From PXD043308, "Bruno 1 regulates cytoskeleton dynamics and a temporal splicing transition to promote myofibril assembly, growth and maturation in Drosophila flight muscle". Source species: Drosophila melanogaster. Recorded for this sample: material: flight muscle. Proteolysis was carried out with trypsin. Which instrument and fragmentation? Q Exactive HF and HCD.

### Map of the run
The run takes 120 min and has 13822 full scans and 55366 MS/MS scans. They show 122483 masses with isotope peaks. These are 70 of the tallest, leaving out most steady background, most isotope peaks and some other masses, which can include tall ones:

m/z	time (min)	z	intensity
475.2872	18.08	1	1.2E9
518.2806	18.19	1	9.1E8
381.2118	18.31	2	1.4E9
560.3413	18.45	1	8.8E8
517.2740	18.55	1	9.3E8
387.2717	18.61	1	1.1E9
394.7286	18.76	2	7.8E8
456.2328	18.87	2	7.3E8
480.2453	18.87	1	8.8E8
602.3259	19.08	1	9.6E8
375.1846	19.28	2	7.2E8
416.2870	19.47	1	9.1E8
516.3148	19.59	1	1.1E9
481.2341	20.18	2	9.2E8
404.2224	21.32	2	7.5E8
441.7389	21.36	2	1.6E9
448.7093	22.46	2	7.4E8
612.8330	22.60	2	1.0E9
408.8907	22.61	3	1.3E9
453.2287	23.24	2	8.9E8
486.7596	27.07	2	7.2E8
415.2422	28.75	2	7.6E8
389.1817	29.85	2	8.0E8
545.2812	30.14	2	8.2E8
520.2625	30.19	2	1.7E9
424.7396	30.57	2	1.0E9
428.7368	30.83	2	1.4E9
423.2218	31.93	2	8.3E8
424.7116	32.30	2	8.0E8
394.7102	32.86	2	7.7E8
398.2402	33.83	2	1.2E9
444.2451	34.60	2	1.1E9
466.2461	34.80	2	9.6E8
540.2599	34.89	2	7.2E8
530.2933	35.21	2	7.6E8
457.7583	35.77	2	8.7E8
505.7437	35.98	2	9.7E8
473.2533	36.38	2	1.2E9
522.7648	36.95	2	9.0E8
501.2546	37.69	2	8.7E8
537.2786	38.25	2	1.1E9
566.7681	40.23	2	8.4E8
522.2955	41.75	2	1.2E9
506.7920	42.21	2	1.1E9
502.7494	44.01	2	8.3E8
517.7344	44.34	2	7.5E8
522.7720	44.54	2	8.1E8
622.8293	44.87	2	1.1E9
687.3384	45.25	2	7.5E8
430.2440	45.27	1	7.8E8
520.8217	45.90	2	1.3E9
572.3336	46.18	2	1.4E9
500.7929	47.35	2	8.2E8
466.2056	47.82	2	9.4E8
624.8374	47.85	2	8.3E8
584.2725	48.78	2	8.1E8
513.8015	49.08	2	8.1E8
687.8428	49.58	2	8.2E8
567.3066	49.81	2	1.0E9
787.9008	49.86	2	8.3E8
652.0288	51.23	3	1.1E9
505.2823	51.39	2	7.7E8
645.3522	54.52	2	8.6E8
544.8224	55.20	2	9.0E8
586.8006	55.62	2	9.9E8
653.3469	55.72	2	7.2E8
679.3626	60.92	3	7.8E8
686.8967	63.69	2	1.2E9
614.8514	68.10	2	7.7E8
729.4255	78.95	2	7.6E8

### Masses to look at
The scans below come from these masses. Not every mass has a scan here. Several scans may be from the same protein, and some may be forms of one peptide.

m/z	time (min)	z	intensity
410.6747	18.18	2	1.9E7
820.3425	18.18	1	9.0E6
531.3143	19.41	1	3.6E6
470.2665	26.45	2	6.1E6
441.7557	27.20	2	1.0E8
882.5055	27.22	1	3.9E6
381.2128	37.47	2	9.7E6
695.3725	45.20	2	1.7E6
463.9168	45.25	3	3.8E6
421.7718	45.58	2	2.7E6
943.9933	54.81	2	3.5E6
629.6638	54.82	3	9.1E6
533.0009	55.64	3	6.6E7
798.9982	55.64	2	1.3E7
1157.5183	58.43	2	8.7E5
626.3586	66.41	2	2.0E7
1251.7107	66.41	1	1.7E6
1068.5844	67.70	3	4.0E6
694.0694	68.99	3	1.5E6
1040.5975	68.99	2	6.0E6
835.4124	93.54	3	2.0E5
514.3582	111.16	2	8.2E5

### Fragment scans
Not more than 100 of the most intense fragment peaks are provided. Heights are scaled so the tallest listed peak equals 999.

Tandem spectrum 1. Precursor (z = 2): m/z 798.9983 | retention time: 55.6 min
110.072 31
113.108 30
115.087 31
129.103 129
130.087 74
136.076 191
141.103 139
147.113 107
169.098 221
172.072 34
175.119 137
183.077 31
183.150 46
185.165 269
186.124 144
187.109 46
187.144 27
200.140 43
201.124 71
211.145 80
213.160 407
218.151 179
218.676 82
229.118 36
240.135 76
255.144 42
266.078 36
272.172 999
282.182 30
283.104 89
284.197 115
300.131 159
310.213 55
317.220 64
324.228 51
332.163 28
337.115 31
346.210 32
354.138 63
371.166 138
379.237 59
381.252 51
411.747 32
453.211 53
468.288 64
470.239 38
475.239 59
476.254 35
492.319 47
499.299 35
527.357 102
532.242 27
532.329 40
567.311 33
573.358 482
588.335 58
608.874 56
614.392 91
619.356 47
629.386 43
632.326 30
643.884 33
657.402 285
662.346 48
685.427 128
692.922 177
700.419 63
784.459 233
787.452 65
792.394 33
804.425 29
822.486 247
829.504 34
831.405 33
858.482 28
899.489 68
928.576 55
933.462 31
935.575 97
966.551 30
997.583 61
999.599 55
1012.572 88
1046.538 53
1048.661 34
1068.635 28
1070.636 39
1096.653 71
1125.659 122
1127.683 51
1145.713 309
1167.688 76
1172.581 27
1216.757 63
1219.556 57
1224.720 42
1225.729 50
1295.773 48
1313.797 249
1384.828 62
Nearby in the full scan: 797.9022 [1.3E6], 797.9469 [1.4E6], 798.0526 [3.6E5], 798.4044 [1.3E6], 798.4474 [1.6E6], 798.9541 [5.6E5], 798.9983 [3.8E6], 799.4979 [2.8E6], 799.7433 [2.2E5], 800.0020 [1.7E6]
Possible identities: {"VLAPAPLLHASPLVAK": "99%"}
From: Cuticular protein 64Aa (Cpr64Aa, Q9VZG2)
Peak annotations:
y11++	573.358
b2	213.160
y11	1145.713
y13++	657.402
a2	185.165
y13	1313.797
y8	822.486
int AP	169.098
y2	218.151
y14++	692.922
int AP-CO	141.103
y1-H2O	129.103
y7	685.427
b3	284.197
y1	147.113
y5	527.357
y9	935.575
y6	614.392
int PL	211.145
int APA	240.135
b12	1167.688
y1-NH3	130.087
y2-NH3	201.124
y9++	468.288
y3	317.220
y12	1216.757
y14	1384.828
int PAPL	379.237
y12++	608.874
int PLV	310.213
int PLL	324.228
b4	381.252
int PLLHAS	619.356
int PAPLL	492.319
int PL-CO	183.150
y2-H2O	200.140
int PLLHA	532.329
b11	1070.636
y10	1048.661
y8++	411.747
immonium H	110.072
int LAP	282.182

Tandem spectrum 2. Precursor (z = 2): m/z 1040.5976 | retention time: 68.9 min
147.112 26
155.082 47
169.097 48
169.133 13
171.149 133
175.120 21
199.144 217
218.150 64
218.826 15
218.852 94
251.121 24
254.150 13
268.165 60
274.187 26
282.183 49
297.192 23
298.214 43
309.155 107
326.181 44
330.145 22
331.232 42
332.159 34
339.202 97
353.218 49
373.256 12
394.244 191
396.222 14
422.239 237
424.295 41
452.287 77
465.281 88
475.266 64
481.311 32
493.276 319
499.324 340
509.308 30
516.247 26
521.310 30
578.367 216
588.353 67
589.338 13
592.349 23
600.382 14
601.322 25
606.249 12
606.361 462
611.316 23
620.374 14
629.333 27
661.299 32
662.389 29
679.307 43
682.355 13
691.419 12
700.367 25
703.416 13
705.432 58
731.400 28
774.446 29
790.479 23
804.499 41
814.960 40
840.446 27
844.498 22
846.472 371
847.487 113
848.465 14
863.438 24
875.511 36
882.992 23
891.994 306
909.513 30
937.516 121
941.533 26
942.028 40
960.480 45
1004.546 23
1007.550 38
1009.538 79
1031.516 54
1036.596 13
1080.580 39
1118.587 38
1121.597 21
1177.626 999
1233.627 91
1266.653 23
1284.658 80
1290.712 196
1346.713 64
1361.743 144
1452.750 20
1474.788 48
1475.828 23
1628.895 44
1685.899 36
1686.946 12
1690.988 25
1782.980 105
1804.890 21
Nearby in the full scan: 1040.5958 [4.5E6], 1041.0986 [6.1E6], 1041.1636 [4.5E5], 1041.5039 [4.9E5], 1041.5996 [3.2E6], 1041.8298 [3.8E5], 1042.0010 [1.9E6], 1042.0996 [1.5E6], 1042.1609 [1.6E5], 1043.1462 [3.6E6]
Possible identities: {"VVVPGPGLALPAYPSYPALAK": "99%"}
From: Cuticular protein 64Aa (Cpr64Aa, Q9VZG2)
Peak annotations:
y11	1177.626
b7	606.361
y8	846.472
y5	499.324
int PGPGLA	493.276
y18++	891.994
int PGPGL	422.239
b2	199.144
a7	578.367
y12	1290.712
y13	1361.743
a2	171.149
int PGPG	309.155
y18	1782.980
int PGLA	339.202
y9	1009.538
b5	452.287
b7-H2O	588.353
y2	218.150
int PGL	268.165
int ALP	282.183
int VVPG	353.218
int PA	169.097
int PG	155.082
y16	1628.895
int PAYPSY	679.307
b3	298.214
y3	331.232
a5	424.295
y19++ 13C	942.028
y16++	814.960
y10	1080.580
int PAY	332.159
y6	662.389
y7-H2O	731.400
int PSYPAL	629.333
y1	147.112
y19++	941.533
int PAYPS	516.247
y18-H2O++	882.992
b9	790.479
int VPG	254.150

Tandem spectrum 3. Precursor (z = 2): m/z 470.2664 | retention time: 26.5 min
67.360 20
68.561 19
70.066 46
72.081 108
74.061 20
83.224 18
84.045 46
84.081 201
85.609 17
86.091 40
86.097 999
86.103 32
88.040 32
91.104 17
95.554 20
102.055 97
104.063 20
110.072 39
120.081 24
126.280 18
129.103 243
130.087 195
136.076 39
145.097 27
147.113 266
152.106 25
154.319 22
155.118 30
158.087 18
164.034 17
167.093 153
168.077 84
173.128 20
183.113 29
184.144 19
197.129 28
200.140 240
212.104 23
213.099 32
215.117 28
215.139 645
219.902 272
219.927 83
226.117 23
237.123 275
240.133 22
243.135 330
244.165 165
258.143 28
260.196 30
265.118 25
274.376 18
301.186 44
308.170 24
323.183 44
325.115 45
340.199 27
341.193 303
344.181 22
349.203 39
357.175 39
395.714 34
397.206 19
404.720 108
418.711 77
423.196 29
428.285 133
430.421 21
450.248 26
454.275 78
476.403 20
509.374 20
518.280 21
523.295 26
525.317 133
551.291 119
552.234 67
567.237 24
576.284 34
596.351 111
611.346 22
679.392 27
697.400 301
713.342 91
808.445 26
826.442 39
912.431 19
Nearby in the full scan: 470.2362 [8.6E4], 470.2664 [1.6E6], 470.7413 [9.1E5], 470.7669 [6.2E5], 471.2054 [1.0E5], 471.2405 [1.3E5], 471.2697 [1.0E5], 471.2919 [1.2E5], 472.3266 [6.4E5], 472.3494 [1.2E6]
Possible identities: {"LETAALH[Carbamidomethyl]K": "90%"}
From: Succinate dehydrogenase [ubiquinone] iron-sulfur subunit, mitochondrial (SdhB, P21914)
Peak annotations:
immonium L/I	86.097
a2	215.139
b2	243.135
y2	341.193
y6	697.400
y1	147.113
y1-H2O	129.103
immonium K-NH3	84.081
y1-NH3	130.087
y4	525.317
y5	596.351
y7-H2O++	404.720
immonium E	102.055
y3	454.275
immonium E-H2O	84.045
y2-H2O	323.183
y6++	349.203
y7	826.442
immonium H	110.072
y6-H2O++	340.199
y6-H2O	679.392
int AALH[Carbamidomethyl]	450.248
int LH[Carbamidomethyl]	308.170
b3	344.181
immonium T	74.061

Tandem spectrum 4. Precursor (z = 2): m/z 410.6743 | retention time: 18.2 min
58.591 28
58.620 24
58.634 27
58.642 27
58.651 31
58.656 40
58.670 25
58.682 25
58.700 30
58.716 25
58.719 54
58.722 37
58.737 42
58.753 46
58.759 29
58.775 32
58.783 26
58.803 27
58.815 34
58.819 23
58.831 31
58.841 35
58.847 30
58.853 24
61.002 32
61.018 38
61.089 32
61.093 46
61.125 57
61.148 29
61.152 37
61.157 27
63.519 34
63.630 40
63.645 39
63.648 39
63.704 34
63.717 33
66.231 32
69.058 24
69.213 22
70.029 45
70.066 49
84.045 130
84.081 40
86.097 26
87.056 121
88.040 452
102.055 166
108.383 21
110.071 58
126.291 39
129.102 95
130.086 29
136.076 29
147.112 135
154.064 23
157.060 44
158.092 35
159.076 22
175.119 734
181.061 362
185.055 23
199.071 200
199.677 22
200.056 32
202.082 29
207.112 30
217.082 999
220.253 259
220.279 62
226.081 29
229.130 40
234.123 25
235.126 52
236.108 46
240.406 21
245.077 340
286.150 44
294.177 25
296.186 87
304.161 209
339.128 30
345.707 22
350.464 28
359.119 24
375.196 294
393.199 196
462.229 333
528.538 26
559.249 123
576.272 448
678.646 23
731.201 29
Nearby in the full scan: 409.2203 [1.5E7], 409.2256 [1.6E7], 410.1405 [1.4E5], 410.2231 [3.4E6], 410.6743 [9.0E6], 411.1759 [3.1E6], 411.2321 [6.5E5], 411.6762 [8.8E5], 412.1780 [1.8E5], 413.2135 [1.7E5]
Possible identities: {"DENSAER": "98%"}
From: Succinate dehydrogenase [ubiquinone] iron-sulfur subunit, mitochondrial (SdhB, P21914)
Peak annotations:
a2	217.082
y1	175.119
a1	88.040
y5	576.272
b2	245.077
y4	462.229
y3	375.196
y2	304.161
immonium E	102.055
immonium E-H2O	84.045
y5-NH3	559.249
immonium N	87.056
y2-H2O	286.150
y1-NH3	158.092
int NS	202.082
b3	359.119
int SA	159.076

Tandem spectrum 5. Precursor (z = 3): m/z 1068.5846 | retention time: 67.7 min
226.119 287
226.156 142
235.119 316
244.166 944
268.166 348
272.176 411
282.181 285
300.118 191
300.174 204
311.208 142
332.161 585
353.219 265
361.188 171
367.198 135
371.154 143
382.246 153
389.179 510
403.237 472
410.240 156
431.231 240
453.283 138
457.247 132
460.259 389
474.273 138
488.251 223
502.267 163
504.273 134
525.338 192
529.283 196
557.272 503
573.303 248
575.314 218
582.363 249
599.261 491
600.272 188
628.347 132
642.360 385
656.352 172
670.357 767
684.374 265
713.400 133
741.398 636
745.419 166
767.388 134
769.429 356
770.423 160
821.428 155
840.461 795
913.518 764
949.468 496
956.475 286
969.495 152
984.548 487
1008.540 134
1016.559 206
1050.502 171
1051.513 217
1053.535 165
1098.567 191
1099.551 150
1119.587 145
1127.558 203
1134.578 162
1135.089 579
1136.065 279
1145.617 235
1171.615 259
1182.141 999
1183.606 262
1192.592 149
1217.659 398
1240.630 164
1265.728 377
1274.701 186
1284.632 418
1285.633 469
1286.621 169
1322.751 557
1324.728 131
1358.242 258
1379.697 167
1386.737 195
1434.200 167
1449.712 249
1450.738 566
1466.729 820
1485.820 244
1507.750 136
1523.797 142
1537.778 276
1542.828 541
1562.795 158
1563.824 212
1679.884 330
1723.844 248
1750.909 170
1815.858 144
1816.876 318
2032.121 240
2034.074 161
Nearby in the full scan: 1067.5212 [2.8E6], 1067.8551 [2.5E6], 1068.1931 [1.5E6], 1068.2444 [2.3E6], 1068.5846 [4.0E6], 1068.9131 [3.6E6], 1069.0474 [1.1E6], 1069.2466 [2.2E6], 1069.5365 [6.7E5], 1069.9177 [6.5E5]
Possible identities: {"VPAYGPALAPAYPALAHGYGPALAPAYGPALPK via the M+1 peak": "90%"}
From: Cuticular protein 64Aa (Cpr64Aa, Q9VZG2)
Peak annotations:
y24++	1182.141
y2	244.166
b9	840.461
y9	913.518
int PAY	332.161
y14	1322.751
y16	1542.828
int PAYG	389.179
int PAYGPA	557.272
y10	984.548
a4	403.237
y25++	1217.659
a5	460.259
y13	1265.728
b8	769.429
b3	268.166
y17	1679.884
int GPA	226.119
int PAL	282.181
int PALA	353.219
b12	1171.615
y28++	1358.242
y6	582.363
y15	1485.820
b4	431.231
y21	2032.121
b24++	1145.617
b5	488.251
y21++	1016.559
y29++	1386.737
y5	525.338
b7	656.352
y18	1750.909
y7	745.419
b22++	1053.535
b20++	969.495
y2-H2O	226.156
b16	1523.797
b11	1008.540
a7	628.347

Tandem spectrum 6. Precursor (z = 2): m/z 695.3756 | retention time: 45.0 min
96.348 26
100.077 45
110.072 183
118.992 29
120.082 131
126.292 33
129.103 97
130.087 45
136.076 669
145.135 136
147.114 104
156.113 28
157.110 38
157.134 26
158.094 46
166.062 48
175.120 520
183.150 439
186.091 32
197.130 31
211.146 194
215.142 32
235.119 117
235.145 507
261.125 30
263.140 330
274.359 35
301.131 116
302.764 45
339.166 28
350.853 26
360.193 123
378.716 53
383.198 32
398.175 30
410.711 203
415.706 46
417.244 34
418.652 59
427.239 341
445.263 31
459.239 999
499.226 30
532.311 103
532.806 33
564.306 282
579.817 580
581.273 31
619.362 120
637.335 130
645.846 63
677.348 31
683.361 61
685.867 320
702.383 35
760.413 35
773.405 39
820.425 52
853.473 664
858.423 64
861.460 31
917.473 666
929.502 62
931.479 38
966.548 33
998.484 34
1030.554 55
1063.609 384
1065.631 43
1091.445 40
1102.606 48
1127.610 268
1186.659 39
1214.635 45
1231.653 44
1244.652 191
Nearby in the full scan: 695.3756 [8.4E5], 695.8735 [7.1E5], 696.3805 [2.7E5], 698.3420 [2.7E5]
Possible identities: {"VYPLPHM[Oxidation]YVVR": "90%"}
From: Succinate dehydrogenase [ubiquinone] iron-sulfur subunit, mitochondrial (SdhB, P21914)
Peak annotations:
y7++	459.239
immonium Y	136.076
y7	917.473
y7-CH4SO	853.473
y1	175.120
a2	235.145
int PL-CO	183.150
y9-CH4SO	1063.609
y7-CH4SO++	427.239
b2	263.140
y9++	564.306
y9	1127.610
y6++	410.711
int PL	211.146
immonium H	110.072
y10-NH3++	637.335
b3	360.193
y5-CH4SO	619.362
int PH	235.119
y9-CH4SO++	532.311
y10++	645.846
y5	683.361
y8	1030.554
y6-CH4SO++	378.716
y6	820.425
y1-NH3	158.094
y1-H2O	157.110
int YP	261.125

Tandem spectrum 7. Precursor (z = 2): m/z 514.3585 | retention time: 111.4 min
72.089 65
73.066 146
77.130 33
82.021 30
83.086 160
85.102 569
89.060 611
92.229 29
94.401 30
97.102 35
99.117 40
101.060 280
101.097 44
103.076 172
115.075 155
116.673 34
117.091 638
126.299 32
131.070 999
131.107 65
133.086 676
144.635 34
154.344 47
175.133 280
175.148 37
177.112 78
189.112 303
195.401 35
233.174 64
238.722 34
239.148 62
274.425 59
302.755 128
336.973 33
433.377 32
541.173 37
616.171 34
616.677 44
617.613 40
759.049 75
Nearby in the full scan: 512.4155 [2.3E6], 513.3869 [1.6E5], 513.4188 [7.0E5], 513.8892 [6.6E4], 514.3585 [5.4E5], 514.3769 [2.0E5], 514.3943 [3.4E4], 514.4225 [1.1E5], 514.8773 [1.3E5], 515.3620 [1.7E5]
Possible identities: no confident match

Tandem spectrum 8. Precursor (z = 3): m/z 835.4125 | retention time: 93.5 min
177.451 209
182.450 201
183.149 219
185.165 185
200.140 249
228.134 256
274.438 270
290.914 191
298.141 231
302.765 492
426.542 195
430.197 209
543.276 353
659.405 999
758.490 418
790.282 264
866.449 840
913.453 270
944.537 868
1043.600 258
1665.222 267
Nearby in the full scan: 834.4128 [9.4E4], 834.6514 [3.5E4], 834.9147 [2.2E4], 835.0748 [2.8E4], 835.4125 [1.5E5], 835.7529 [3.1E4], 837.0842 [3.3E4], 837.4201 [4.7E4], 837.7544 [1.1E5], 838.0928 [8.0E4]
Possible identities: {"DSINIQPDEFADDVDAVASALGLK via the M+1 peak": "90%"}
From: Nuclear protein localization protein 4 homolog (Npl4, Q9VBP9)
Peak annotations:
y7	659.405
y10	944.537
y8	758.490
b5	543.276
y11	1043.600
int IN	228.134
int IN-CO	200.140
b3-H2O	298.141
b4	430.197

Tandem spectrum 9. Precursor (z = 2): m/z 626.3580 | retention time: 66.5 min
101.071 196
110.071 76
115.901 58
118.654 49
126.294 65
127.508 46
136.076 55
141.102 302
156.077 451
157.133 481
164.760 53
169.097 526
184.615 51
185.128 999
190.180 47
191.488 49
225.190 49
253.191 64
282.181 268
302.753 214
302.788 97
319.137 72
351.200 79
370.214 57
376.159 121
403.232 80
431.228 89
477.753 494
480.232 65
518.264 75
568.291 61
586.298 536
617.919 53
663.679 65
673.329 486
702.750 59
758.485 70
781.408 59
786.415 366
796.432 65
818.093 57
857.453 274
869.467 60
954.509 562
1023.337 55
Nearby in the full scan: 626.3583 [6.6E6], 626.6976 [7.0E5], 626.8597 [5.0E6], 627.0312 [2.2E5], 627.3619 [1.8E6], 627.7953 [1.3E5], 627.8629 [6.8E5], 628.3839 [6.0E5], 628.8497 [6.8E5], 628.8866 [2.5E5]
Possible identities: {"LALPALSPLGYH": "99%"}
From: Cuticular protein 64Aa (Cpr64Aa, Q9VZG2)
Peak annotations:
b2	185.128
y9	954.509
y5	586.298
int PA	169.097
y9++	477.753
y6	673.329
a2	157.133
y1	156.077
y7	786.415
int PA-CO	141.102
y8	857.453
int ALP	282.181
y3	376.159
int PLGY	431.228
immonium H	110.071
y2	319.137
immonium Y	136.076

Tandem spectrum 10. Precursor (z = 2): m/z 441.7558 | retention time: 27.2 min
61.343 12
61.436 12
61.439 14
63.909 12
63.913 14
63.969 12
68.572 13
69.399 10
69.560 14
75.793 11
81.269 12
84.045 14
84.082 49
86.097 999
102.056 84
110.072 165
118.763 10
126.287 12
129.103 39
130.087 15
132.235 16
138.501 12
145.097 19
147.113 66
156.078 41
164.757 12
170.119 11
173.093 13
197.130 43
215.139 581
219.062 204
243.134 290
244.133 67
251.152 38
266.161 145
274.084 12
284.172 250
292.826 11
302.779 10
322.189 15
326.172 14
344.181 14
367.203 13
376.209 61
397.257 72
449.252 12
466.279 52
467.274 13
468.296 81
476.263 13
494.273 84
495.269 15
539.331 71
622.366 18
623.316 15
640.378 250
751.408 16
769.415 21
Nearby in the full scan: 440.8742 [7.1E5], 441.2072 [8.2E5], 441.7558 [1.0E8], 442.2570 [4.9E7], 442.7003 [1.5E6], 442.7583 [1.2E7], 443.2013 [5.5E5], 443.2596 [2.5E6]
Against scan 3, this peptide measures about 57.02 Da lighter. Shared peaks include scan 3's b2, b3 and y1. Shifted by that mass: that scan's y2 to 284.172, y3 to 397.257, y4 to 468.296, y5 to 539.331, y6 to 640.378.
Possible identities: {"LETAALHK": "99%"}
From: Succinate dehydrogenase [ubiquinone] iron-sulfur subunit, mitochondrial (SdhB, P21914)
Peak annotations:
immonium L/I	86.097
a2	215.139
b2	243.134
y6	640.378
y2	284.172
immonium H	110.072
y2-H2O	266.161
immonium E	102.056
y4	468.296
y3	397.257
y5	539.331
y1	147.113
y7-H2O++	376.209
immonium K-NH3	84.082
y1-H2O	129.103
int LH	251.152
y7	769.415
int TA-CO	145.097
y6-H2O	622.366
y7-H2O	751.408
int ALH	322.189
y1-NH3	130.087
b3-H2O	326.172
b3	344.181
immonium E-H2O	84.045
int TA	173.093

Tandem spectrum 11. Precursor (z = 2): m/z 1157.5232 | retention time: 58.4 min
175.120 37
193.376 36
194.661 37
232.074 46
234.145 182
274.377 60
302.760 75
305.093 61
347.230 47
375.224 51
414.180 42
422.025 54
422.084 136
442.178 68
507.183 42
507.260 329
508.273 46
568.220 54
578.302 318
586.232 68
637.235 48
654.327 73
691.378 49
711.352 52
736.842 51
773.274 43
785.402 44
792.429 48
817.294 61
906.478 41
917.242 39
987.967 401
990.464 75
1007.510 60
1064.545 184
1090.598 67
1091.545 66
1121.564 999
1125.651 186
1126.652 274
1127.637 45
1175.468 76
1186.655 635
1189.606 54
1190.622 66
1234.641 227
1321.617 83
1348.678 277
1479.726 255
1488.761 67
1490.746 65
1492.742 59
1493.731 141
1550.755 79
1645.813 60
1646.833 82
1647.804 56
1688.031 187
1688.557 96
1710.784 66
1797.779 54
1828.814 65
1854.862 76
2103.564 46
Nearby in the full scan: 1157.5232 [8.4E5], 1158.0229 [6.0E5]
Possible identities: {"EGIC[Carbamidomethyl]GSC[Carbamidomethyl]AMNIGGTNTLAC[Carbamidomethyl]ISK": "99%"}
From: Succinate dehydrogenase [ubiquinone] iron-sulfur subunit, mitochondrial (SdhB, P21914)
Peak annotations:
y11	1121.564
y4	507.260
y5	578.302
y13	1348.678
y14	1479.726
y12	1234.641
y10	1064.545
y2	234.145
y15	1550.755
y18	1854.862
b11-H2O	1175.468
b6-H2O	586.232
b4-H2O	442.178
y16	1710.784
b8-H2O	817.294
int C[Carbamidomethyl]GS	305.093
y9	1007.510
y6	691.378
y7	792.429
y3	347.230
int C[Carbamidomethyl]A	232.074
y8	906.478

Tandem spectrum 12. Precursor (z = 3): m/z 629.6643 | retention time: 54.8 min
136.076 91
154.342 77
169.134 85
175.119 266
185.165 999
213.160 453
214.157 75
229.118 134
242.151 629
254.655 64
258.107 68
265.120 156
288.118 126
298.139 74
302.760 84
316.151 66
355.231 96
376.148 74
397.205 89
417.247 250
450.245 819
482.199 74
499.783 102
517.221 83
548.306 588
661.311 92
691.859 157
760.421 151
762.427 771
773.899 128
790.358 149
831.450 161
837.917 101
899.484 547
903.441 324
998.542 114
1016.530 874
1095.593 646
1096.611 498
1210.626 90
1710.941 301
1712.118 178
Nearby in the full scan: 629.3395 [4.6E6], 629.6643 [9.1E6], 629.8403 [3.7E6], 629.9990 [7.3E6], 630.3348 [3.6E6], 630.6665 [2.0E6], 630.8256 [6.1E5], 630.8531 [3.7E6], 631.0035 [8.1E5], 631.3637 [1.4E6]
Possible identities: {"IVEYTADPVHGFNAVVR": "99%"}
From: Cuticular protein 64Aa (Cpr64Aa, Q9VZG2)
Peak annotations:
a2	185.165
y8++	450.245
y7	762.427
y10	1095.593
y10++	548.306
y8	899.484
b2	213.160
y1	175.119
y13++	691.859
int YT	265.120
int VE	229.118
int TAD	288.118
y9	998.542
y9++	499.783
y15++	837.917
immonium Y	136.076
y11	1210.626

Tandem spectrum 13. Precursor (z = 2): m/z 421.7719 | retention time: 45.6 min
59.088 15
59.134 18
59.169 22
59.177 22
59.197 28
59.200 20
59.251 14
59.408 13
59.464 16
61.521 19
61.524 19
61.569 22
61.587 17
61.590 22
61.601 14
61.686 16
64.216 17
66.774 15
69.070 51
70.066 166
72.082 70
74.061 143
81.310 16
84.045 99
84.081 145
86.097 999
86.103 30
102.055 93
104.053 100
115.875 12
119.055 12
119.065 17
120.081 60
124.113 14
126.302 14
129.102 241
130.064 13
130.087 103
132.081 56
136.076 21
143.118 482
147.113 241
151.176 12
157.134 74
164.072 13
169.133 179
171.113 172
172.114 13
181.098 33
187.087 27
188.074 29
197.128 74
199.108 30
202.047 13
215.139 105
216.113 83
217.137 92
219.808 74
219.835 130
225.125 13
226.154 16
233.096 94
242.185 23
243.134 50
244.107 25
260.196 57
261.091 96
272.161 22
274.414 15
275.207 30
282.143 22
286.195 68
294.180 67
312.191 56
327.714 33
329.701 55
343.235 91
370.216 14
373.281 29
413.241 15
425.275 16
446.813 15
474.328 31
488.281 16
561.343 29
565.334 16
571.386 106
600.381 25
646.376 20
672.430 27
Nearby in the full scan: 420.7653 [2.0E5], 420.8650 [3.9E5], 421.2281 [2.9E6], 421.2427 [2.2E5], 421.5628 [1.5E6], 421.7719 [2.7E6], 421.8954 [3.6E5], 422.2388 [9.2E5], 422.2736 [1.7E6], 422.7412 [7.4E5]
Possible identities: {"GLTPTILK": "99%"}
From: Citrate transport protein (sea, Q7KSQ0)
Peak annotations:
immonium L/I	86.097
a2	143.118
y1	147.113
y1-H2O	129.102
b2	171.113
immonium P	70.066
immonium K-NH3	84.081
immonium T	74.061
y5	571.386
int LT	215.139
y1-NH3	130.087
int LT-H2O	197.128
y5++	286.195
int LTP-H2O	294.180
y2	260.196
int LTP	312.191
int TP-H2O	181.098
y6-H2O++	327.714
y4	474.328
int TP	199.108
y3	373.281
y6	672.430
y2-H2O	242.185
b3	272.161
b6-H2O	565.334
int PTIL	425.275
int LTPT	413.241

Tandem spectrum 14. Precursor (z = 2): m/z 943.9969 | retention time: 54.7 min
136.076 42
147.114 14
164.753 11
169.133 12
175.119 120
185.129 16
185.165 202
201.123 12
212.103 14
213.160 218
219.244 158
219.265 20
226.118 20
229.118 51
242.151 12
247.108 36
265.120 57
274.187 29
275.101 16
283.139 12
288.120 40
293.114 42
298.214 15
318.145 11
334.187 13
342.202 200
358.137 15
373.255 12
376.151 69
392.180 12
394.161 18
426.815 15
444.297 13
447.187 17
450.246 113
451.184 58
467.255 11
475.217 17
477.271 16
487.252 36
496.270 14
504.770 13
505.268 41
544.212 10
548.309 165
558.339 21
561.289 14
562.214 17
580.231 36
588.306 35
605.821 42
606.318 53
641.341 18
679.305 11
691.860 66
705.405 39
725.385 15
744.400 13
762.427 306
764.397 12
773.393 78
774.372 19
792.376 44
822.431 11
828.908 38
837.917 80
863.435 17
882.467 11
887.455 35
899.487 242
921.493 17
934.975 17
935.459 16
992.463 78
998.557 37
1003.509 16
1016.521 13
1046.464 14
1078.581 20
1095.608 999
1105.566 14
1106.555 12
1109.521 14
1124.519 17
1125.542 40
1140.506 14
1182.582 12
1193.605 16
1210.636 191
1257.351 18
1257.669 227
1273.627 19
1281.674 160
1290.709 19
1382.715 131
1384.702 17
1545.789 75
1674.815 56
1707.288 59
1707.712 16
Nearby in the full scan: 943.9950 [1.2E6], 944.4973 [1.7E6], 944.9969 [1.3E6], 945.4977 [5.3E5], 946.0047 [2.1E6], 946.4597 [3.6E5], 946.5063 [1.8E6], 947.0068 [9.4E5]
The same neutral mass as scan 12, in a different charge state and at about the same time. Recurring here: scan 12's y8, y8++, y9, y10, y10++, y11, y13++ and y15++.
Possible identities: {"IVEYTADPVHGFNAVVR": "99%"}
From: Cuticular protein 64Aa (Cpr64Aa, Q9VZG2)
Peak annotations:
y10	1095.608
y7	762.427
y8	899.487
b2	213.160
a2	185.165
b3	342.202
y11	1210.636
y10++	548.309
y12	1281.674
y13	1382.715
y1	175.119
y8++	450.246
y15++	837.917
y14++	773.393
y14	1545.789
int EYT-H2O	376.151
y13++	691.860
int YTAD	451.184
int YT	265.120
y15	1674.815
b5	606.318
int VE	229.118
b7	792.376
immonium Y	136.076
int EY	293.114
y11++	605.821
b4	505.268
b10	1125.542
int TAD	288.120
y6	705.405
y15-H2O++	828.908
y9	998.557
b4-H2O	487.252
int YT-H2O	247.108
b5-H2O	588.306
y16++	887.455
y2	274.187
y5	558.339
y10-NH3	1078.581
b7-H2O	774.372
y12++	641.341
int EYT	394.161
prec-H2O++	934.975
a4	477.271
int EY-H2O	275.101
y11-NH3	1193.605
int PVH	334.187
y4	444.297
y3	373.255
b11	1182.582
y14-H2O++	764.397
int VE-CO	201.123
int VEY	392.180
y8-NH3	882.467

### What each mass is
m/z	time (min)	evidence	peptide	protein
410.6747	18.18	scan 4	DENSAER	SdhB
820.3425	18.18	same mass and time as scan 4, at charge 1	DENSAER	SdhB
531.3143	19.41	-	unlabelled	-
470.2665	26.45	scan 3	LETAALH[Carbamidomethyl]K	SdhB
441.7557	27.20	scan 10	LETAALHK	SdhB
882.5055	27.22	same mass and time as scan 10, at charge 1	LETAALHK	SdhB
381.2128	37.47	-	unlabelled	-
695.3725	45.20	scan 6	VYPLPHM[Oxidation]YVVR	SdhB
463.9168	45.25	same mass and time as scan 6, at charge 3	VYPLPHM[Oxidation]YVVR	SdhB
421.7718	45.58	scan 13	GLTPTILK	sea
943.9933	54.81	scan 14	IVEYTADPVHGFNAVVR	Cpr64Aa
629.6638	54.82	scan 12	IVEYTADPVHGFNAVVR	Cpr64Aa
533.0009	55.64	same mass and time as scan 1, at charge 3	VLAPAPLLHASPLVAK	Cpr64Aa
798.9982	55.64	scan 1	VLAPAPLLHASPLVAK	Cpr64Aa
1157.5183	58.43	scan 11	EGIC[Carbamidomethyl]GSC[Carbamidomethyl]AMNIGGTNTLAC[Carbamidomethyl]ISK	SdhB
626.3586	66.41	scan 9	LALPALSPLGYH	Cpr64Aa
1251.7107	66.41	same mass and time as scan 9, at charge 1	LALPALSPLGYH	Cpr64Aa
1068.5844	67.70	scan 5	VPAYGPALAPAYPALAHGYGPALAPAYGPALPK via the M+1 peak	Cpr64Aa
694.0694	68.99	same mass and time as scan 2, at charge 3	VVVPGPGLALPAYPSYPALAK	Cpr64Aa
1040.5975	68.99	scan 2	VVVPGPGLALPAYPSYPALAK	Cpr64Aa
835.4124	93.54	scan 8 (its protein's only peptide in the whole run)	DSINIQPDEFADDVDAVASALGLK via the M+1 peak	Npl4 (rests on one peptide)
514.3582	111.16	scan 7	unlabelled	-

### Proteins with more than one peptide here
- Scans 1, 2, 5, 9, 12 and 14: 5 peptides of Cuticular protein 64Aa (Cpr64Aa, Q9VZG2). These scans cover residues 19-39, 101-117 and 132-192 of its 192 residues.
- Scans 3, 4, 6, 10 and 11: 4 peptides of Succinate dehydrogenase [ubiquinone] iron-sulfur subunit, mitochondrial (SdhB, P21914). These scans cover residues 102-123, 134-144, 233-239 and 290-297 of its 297 residues.